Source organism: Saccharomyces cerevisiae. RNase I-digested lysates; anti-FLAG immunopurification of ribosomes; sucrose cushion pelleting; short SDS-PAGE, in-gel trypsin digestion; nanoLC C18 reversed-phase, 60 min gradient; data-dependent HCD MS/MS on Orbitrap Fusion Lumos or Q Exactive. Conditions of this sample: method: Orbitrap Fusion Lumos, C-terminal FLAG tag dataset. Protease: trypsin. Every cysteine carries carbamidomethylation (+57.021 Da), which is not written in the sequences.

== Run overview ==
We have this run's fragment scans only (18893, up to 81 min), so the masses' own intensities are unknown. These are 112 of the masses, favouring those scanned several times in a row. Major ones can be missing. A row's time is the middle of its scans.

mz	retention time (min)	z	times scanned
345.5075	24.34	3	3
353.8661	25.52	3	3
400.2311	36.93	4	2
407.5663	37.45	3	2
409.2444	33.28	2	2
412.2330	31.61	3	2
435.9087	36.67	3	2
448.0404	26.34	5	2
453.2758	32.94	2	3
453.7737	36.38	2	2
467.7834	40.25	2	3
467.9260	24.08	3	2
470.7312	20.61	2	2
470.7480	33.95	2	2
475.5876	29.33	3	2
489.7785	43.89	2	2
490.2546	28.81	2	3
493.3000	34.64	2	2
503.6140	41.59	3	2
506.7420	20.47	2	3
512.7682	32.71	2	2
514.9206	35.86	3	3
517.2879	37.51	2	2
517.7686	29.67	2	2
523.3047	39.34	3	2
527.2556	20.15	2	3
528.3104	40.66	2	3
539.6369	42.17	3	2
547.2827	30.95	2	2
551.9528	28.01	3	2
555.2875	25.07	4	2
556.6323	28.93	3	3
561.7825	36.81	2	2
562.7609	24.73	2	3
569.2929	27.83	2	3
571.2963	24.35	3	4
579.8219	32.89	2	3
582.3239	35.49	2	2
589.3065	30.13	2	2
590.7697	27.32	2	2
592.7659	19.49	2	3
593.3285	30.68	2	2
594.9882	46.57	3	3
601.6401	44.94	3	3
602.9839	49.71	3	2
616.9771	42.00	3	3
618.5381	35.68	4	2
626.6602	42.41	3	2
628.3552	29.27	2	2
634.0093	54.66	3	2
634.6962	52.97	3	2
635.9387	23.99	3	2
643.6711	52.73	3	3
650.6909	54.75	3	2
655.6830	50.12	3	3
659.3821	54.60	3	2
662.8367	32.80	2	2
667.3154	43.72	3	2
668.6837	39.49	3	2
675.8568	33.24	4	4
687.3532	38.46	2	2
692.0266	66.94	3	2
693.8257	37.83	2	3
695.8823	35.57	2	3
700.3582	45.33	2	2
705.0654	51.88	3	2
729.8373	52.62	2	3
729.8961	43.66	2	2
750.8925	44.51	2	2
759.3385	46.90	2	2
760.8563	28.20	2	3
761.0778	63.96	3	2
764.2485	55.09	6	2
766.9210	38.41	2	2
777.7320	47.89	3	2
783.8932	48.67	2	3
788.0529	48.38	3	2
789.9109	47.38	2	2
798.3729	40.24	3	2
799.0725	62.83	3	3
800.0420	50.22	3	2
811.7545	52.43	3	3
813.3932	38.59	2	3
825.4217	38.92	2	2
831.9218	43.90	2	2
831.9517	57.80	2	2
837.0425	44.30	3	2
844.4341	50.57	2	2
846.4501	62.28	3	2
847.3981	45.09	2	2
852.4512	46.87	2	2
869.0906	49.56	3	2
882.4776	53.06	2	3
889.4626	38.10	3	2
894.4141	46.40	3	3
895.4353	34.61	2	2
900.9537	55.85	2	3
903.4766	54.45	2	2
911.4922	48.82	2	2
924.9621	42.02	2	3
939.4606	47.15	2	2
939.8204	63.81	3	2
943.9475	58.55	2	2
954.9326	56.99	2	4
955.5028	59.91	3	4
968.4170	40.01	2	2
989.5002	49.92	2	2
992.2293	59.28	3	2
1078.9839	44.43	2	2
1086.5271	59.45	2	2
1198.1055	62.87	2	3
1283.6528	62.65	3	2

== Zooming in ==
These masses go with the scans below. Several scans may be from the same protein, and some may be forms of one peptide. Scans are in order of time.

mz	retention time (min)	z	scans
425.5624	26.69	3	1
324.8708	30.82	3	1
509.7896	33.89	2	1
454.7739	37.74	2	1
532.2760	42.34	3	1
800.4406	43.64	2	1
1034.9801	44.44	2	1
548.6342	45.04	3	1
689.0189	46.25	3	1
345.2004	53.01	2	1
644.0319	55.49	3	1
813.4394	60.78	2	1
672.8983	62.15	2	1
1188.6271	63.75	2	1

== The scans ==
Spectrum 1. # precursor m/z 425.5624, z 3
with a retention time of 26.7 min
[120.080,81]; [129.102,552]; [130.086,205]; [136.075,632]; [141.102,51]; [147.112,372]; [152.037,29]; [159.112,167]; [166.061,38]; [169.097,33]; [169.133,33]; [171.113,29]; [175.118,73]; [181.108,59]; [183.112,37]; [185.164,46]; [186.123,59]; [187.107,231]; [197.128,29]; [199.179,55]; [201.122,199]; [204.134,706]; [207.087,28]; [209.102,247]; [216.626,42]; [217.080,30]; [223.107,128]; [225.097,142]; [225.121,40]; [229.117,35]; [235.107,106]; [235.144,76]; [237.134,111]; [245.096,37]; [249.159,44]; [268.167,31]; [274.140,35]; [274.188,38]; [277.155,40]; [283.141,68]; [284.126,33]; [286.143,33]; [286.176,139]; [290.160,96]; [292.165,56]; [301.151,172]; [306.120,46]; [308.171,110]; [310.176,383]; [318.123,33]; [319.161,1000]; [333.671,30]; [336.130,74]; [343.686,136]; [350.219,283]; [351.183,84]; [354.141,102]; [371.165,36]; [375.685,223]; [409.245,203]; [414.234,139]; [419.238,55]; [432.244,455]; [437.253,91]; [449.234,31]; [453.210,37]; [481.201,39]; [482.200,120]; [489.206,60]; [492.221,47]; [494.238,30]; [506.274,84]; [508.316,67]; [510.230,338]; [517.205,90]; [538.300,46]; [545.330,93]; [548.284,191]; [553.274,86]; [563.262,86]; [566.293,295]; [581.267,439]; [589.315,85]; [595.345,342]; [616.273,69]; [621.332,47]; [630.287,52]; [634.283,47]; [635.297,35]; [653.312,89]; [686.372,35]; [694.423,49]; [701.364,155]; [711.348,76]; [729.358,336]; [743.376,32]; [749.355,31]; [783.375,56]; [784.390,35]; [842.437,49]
Best match: HAVSDAVSVVYK [firm, 99%]
Protein: General negative regulator of transcription subunit 1 (CDC39, P25655)
Peaks accounted for:
129.102  y1-H2O
130.086  y1-NH3
136.075  immonium Y
147.112  y1
181.108  a2
209.102  b2
268.167  int(VSV-H2O)
286.176  int(VSV)
290.160  b3-H2O
292.165  y2-H2O
308.171  b3
310.176  y2
409.245  y3
492.221  b5-H2O
508.316  y4
510.230  b5
553.274  a6
563.262  b6-H2O
581.267  b6
595.345  y5
694.423  y6
749.355  b8-H2O

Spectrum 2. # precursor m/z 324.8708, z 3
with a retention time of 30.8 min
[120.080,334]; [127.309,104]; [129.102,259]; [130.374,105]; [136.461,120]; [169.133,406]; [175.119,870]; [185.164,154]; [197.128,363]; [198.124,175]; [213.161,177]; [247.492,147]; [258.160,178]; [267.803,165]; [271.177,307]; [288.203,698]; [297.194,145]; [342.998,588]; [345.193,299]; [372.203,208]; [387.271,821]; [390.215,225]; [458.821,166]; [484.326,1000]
Best match: KFNVPVIR [firm, 99%]
Protein: General negative regulator of transcription subunit 1 (CDC39, P25655)
Peaks accounted for:
120.080  immonium F
169.133  int(VP-CO)
175.119  y1
185.164  int(VI-CO)
197.128  int(VP)
213.161  int(VI)
258.160  b2-H2O
271.177  y2-NH3
288.203  y2
372.203  b3-H2O
387.271  y3
390.215  b3
484.326  y4

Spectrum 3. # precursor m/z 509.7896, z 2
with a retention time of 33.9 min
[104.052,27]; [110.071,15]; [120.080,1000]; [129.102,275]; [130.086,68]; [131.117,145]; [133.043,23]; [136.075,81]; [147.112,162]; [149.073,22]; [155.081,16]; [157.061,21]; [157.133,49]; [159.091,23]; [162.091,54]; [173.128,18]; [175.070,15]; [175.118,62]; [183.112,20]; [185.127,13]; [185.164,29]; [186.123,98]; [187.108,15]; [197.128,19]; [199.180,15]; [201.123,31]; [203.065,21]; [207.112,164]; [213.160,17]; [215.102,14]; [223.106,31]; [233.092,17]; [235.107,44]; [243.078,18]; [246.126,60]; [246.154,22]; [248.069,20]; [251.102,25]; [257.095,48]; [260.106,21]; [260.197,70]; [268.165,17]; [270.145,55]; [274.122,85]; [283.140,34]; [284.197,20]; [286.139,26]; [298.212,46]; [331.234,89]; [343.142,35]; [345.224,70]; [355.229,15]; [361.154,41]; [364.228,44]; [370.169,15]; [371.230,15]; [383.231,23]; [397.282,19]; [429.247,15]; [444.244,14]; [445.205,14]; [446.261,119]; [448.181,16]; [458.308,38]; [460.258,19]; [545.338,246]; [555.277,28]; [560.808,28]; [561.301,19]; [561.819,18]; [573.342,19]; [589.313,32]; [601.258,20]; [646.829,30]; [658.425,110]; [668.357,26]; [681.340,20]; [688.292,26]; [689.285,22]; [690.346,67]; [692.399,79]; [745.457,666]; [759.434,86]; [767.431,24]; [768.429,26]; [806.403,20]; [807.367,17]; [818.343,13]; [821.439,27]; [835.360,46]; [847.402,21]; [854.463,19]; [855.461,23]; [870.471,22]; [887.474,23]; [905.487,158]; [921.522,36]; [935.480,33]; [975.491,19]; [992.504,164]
Best match: LCSLSLVAR [firm, 99%]
Protein: General negative regulator of transcription subunit 1 (CDC39, P25655)
Peaks accounted for:
133.043  immonium C(cam)
175.118  y1
246.126  a2
246.154  y2
274.122  b2
284.197  int(LVA)
343.142  b3-H2O
345.224  y3
361.154  b3
364.228  y7-H2O^2
371.230  int(SLVA)
444.244  y8-H2O^2
458.308  y4
545.338  y5
658.425  y6
745.457  y7
887.474  y8-H2O
905.487  y8
Probably mixed in: FSDGKGNEFVDALK, charge 3, m/z 509.59; its peaks: y1 147.112, b2 235.107, y2 260.197, y3 331.234, y4 446.261, y6 692.399, y7 821.439, b8 835.360, y8 935.480, y9 992.504

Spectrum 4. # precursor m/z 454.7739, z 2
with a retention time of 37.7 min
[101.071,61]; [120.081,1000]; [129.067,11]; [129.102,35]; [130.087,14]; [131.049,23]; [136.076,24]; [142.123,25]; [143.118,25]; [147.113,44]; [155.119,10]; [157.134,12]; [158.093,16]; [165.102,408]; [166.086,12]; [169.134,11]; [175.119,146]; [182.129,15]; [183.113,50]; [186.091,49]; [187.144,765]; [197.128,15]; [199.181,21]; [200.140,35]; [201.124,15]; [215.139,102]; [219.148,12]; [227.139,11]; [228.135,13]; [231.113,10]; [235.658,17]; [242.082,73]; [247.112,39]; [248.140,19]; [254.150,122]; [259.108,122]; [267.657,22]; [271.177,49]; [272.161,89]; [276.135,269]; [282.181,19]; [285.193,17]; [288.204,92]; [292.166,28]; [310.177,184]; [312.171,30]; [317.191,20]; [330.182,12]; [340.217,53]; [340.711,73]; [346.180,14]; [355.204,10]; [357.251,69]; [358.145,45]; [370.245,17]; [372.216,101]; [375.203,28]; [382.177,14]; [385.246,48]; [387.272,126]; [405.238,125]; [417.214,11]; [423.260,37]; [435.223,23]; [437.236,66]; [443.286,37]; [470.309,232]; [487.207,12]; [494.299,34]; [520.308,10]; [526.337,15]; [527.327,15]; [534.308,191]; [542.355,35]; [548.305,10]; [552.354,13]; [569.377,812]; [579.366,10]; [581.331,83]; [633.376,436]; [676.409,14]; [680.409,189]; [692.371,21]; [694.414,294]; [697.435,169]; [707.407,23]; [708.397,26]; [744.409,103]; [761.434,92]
Best match: TILSAIYK [firm, 99%]
Protein: General negative regulator of transcription subunit 1 (CDC39, P25655)
Peaks accounted for:
129.102  y1-H2O
130.087  y1-NH3
136.076  immonium Y
147.113  y1
187.144  a2
197.128  b2-H2O
215.139  b2
254.150  int(LSA-H2O)
272.161  int(LSA)
292.166  y2-H2O
310.177  y2
385.246  int(ILSA)
423.260  y3
435.223  int(SAIY)
494.299  y4
581.331  y5
676.409  y6-H2O
694.414  y6

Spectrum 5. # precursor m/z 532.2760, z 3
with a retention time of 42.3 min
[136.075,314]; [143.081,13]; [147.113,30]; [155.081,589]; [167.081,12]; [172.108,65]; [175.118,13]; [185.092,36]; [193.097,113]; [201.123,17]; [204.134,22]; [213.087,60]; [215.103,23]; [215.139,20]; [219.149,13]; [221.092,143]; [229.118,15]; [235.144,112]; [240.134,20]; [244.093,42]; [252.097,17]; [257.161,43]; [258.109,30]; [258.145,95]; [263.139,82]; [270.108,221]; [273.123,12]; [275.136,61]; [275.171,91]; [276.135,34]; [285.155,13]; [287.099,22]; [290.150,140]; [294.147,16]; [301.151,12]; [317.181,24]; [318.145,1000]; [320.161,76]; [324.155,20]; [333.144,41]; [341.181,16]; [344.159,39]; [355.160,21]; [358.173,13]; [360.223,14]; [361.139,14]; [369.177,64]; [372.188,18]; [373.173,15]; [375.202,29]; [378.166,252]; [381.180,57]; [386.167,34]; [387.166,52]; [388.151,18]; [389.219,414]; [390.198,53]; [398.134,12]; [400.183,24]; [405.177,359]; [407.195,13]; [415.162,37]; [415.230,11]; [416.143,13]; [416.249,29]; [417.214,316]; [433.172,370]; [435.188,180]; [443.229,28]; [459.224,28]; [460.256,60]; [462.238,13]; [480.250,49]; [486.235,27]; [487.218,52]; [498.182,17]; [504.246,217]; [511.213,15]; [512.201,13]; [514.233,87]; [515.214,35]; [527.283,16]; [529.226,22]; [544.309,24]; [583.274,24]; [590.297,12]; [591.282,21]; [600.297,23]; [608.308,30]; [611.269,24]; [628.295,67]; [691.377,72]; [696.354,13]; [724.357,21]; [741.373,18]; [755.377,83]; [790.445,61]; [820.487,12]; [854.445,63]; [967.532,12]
Best match: VEDGNILVFQVSM[Oxidation]K [good, 90%]
Protein: Large ribosomal subunit protein uL23 (RPL25, P04456)
Peaks accounted for:
147.113  y1
201.123  a2
229.118  b2
294.147  y2
317.181  y3-CH4SO
381.180  y3
416.249  y4-CH4SO
462.238  y4-H2O
480.250  y4
487.218  a5
498.182  b5-NH3
515.214  b5
544.309  y5-CH4SO
590.297  y5-H2O
591.282  y5-NH3
600.297  a6
608.308  y5
611.269  b6-NH3
628.295  b6
691.377  y6-CH4SO
724.357  b7-NH3
741.373  b7
755.377  y6
790.445  y7-CH4SO
854.445  y7
967.532  y8

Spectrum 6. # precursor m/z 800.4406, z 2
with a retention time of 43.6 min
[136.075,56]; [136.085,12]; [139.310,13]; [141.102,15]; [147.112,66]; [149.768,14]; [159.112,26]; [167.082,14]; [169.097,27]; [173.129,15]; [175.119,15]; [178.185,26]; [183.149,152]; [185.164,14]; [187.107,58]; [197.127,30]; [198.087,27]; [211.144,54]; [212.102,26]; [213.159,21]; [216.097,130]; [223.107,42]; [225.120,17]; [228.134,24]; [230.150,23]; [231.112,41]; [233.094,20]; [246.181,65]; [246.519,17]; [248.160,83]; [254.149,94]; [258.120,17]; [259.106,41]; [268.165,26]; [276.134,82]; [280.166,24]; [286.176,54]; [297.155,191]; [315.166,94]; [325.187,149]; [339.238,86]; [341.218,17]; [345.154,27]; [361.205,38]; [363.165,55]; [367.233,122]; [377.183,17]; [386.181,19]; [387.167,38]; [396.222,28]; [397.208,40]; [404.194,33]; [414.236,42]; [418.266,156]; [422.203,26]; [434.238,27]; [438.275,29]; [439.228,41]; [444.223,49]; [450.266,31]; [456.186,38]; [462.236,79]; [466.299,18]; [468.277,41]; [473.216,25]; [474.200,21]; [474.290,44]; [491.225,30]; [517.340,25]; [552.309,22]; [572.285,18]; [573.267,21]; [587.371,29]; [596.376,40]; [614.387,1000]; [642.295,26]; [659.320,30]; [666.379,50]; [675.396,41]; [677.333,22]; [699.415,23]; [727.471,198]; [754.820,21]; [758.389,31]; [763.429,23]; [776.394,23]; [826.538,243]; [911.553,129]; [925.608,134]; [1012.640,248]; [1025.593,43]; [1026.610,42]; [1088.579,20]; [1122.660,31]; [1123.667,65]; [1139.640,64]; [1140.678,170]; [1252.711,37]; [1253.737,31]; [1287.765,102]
Best match: YSPINNPNLILDVK [good, 90%]
Protein: Protein HIR2 (HIR2, P32480)
Peaks accounted for:
136.075  immonium Y
147.112  y1
223.107  a2
233.094  b2-H2O
246.181  y2
361.205  y3
474.290  y4
587.371  y5
666.379  y12-H2O^2
675.396  y12^2
911.553  y8
1025.593  y9
1139.640  y10
1252.711  y11

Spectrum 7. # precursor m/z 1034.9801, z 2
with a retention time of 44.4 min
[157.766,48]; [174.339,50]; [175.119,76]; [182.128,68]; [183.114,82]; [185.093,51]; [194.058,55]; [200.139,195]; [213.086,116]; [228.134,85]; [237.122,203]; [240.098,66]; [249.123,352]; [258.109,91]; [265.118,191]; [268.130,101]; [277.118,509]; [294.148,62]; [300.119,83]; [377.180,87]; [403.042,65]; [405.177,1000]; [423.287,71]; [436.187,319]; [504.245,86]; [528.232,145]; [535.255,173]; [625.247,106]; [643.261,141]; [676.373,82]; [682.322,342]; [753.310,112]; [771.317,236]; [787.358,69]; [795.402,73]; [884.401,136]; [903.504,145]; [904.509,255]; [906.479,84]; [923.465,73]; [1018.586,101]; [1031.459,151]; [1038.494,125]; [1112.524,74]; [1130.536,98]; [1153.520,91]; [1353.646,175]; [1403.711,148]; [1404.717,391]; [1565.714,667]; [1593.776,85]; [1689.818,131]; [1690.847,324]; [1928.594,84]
Best match: FEQVPDSLDDQIFVCEK [firm, 99%]
Protein: 26S proteasome regulatory subunit RPN6 (RPN6, Q12377)
Peaks accounted for:
185.093  int(PD-CO)
200.139  int(QV-CO)
213.086  int(PD)
228.134  int(QV)
240.098  int(EQ-H2O)
249.123  a2
258.109  int(EQ)
277.118  b2
300.119  int(PDS)
377.180  a3
405.177  b3
436.187  y3
504.245  b4
528.232  int(PDSLD)
535.255  y4
643.261  int(PDSLDD)
682.322  y5
795.402  y6
923.465  y7
1031.459  b9
1038.494  y8
1153.520  y9
1353.646  y11
1565.714  y13

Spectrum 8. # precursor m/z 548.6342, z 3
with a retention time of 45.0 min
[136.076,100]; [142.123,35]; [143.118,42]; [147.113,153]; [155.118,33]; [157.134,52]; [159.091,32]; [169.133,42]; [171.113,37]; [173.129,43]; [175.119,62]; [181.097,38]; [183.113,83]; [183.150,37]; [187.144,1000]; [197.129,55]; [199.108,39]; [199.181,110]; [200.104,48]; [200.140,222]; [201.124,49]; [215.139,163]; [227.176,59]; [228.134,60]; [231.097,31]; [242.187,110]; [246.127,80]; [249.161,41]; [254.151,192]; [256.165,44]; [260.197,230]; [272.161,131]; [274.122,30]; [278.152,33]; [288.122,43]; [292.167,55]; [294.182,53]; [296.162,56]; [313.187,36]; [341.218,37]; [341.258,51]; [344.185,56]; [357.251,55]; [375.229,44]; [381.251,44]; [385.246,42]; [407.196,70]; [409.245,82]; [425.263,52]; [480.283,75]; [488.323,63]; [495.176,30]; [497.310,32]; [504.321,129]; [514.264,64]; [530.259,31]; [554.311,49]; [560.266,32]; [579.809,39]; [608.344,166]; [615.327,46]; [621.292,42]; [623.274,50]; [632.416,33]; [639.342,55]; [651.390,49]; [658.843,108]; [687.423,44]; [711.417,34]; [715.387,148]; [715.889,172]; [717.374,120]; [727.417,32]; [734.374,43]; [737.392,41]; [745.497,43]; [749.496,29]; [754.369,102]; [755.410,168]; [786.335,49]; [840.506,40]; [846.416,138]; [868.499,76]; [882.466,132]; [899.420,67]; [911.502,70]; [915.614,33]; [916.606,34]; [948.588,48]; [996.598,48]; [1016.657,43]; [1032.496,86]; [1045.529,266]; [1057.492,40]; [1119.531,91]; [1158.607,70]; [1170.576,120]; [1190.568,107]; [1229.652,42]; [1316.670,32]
Compared with scan 4, the neutral mass is about 735.35 Da heavier. The peaks in common include scan 4's b2 and y1. Moved by the same mass: that scan's y2 to 1045.529 (y8 here), y3 to 1158.607 (y9 here), y4 to 1229.652 (y10 here), y5 to 1316.670 (y11 here).
Best match: TILSAIYKDTYDIK [firm, 99%]
Protein: General negative regulator of transcription subunit 1 (CDC39, P25655)
Peaks accounted for:
136.076  immonium Y
147.113  y1
187.144  a2
197.129  b2-H2O
215.139  b2
242.187  y2-H2O
254.151  int(LSA-H2O)
260.197  y2
272.161  int(LSA)
375.229  y3
385.246  int(ILSA)
407.196  int(YKD)
495.176  int(DTYD)
514.264  y8-H2O^2
579.809  y9^2
615.327  y10^2
639.342  y5
658.843  y11^2
715.387  y12^2
715.889  y12^2+i
754.369  y6
882.466  y7
1045.529  y8
1158.607  y9
1229.652  y10
1316.670  y11

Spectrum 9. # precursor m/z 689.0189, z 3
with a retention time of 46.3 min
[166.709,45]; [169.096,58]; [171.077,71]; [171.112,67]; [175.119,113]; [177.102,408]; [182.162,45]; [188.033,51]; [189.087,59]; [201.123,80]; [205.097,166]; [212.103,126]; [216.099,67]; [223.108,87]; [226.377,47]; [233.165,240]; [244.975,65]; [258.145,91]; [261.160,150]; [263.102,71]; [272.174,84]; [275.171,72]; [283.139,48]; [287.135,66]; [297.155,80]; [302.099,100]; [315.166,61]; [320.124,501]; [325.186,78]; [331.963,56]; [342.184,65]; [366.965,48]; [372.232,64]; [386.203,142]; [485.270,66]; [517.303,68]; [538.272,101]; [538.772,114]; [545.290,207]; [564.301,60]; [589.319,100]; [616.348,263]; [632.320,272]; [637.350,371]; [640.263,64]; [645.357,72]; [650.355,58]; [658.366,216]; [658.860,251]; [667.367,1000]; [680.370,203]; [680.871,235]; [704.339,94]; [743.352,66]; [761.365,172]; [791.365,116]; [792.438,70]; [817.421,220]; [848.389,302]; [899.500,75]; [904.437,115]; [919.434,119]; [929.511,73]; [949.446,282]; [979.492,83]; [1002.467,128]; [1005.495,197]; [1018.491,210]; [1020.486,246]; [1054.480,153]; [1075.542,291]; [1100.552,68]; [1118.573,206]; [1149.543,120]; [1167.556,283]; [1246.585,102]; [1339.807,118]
Best match: VSQAVVNSLFATSESPLCR [firm, 99%]
Protein: General negative regulator of transcription subunit 1 (CDC39, P25655)
Peaks accounted for:
169.096  b2-H2O
175.119  y1
287.135  int(SQA)
297.155  b3-H2O
315.166  b3
386.203  b4
485.270  b5
545.290  y4
632.320  y5
680.370  b7-H2O
743.352  y6-H2O
761.365  y6
848.389  y7
949.446  y8
1002.467  y9-H2O
1020.486  y9
1149.543  y10-H2O
1167.556  y10

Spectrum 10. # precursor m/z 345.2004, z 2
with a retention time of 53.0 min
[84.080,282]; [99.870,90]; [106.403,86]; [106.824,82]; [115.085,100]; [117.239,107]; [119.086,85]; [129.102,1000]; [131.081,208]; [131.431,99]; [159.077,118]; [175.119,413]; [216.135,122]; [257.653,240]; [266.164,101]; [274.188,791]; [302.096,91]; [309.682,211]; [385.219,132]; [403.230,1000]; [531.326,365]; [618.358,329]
Best match: ASLTAAR [good, 90%]
Protein: 26S proteasome regulatory subunit RPN6 (RPN6, Q12377)
Peaks accounted for:
131.081  a2
159.077  b2
175.119  y1
257.653  y5-NH3^2
266.164  y5^2
309.682  y6^2
531.326  y5
618.358  y6

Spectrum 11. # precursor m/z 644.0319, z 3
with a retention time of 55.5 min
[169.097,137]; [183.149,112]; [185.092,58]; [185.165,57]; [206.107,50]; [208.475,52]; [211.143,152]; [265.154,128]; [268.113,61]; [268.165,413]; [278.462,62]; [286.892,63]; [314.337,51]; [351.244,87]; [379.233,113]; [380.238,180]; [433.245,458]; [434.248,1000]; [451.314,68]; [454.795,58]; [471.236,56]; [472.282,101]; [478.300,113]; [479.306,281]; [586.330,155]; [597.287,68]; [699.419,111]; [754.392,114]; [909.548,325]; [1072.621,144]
Best match: LAFPTNTIYPLLNPSLR [good, 90%]
Protein: Protein HIR2 (HIR2, P32480)
Peaks accounted for:
472.282  y4
586.330  y5
699.419  y6
909.548  y8
1072.621  y9

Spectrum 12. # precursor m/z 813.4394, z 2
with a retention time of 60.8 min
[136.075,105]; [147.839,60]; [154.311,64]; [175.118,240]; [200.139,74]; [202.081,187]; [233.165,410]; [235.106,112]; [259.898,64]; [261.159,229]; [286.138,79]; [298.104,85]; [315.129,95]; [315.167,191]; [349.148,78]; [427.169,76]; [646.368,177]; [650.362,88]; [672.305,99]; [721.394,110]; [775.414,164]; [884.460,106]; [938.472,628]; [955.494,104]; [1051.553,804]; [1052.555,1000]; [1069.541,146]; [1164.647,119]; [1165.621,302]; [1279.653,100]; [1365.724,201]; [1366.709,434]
Best match: LFSNILYEWATIR [firm, 99%]
Protein: General negative regulator of transcription subunit 1 (CDC39, P25655)
Peaks accounted for:
136.075  immonium Y
175.118  y1
202.081  int(SN)
233.165  a2
235.106  int(FS)
261.159  b2
315.167  int(SNI)
349.148  int(FSN)
646.368  y5
775.414  y6
938.472  y7
1051.553  y8
1052.555  y8+i
1164.647  y9
1365.724  y11

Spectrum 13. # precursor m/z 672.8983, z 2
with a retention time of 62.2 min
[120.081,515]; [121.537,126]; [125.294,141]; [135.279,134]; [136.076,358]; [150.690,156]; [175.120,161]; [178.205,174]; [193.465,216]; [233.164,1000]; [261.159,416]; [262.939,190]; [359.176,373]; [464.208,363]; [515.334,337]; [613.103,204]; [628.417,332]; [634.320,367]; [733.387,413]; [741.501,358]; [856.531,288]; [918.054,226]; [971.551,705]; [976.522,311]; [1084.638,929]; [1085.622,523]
Best match: FLLDDLLINIR [firm, 99%]
Protein: SIT4-associating protein SAP185 (SAP185, P40856)
Peaks accounted for:
120.081  immonium F
175.120  y1
233.164  a2
261.159  b2
515.334  y4
628.417  y5
741.501  y6
856.531  y7
971.551  y8
1084.638  y9

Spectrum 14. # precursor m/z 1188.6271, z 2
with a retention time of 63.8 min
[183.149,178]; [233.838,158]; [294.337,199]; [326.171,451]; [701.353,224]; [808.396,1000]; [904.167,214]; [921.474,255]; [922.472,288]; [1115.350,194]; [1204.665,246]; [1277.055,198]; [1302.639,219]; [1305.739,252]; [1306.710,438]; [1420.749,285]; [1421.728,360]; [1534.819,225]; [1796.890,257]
Best match: ELQPIDFLDTGLLLPNTSFSR [good, 90%]
Protein: Protein HIR2 (HIR2, P32480)
Peaks accounted for:
326.171  int(PID)
701.353  int(PIDFLD)
808.396  y7
921.474  y8
922.472  y8+i
1204.665  y11
1305.739  y12
1420.749  y13

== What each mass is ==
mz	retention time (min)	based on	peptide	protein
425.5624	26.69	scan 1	HAVSDAVSVVYK	CDC39
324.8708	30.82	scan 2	KFNVPVIR	CDC39
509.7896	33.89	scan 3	LCSLSLVAR	CDC39
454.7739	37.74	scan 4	TILSAIYK	CDC39
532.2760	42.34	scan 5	VEDGNILVFQVSM[Oxidation]K	RPL25
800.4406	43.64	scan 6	YSPINNPNLILDVK	HIR2
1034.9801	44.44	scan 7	FEQVPDSLDDQIFVCEK	RPN6
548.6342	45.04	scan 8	TILSAIYKDTYDIK	CDC39
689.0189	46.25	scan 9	VSQAVVNSLFATSESPLCR	CDC39
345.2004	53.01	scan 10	ASLTAAR	RPN6
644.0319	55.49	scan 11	LAFPTNTIYPLLNPSLR	HIR2
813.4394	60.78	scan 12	LFSNILYEWATIR	CDC39
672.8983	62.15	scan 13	FLLDDLLINIR	SAP185
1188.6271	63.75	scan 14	ELQPIDFLDTGLLLPNTSFSR	HIR2

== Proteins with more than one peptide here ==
- Scans 1, 2, 3, 4, 8, 9 and 12: 7 peptides of General negative regulator of transcription subunit 1 (CDC39, P25655). These scans cover residues 1420-1438, 1448-1456, 1471-1478, 1695-1707, 1796-1807 and 1907-1920 of its 2108 residues.
- Scans 6, 11 and 14: 3 peptides of Protein HIR2 (HIR2, P32480). These scans cover residues 474-494, 508-521 and 623-639 of its 875 residues.
- Scans 7 and 10: 2 peptides of 26S proteasome regulatory subunit RPN6 (RPN6, Q12377). These scans cover residues 104-120 and 196-202 of its 434 residues.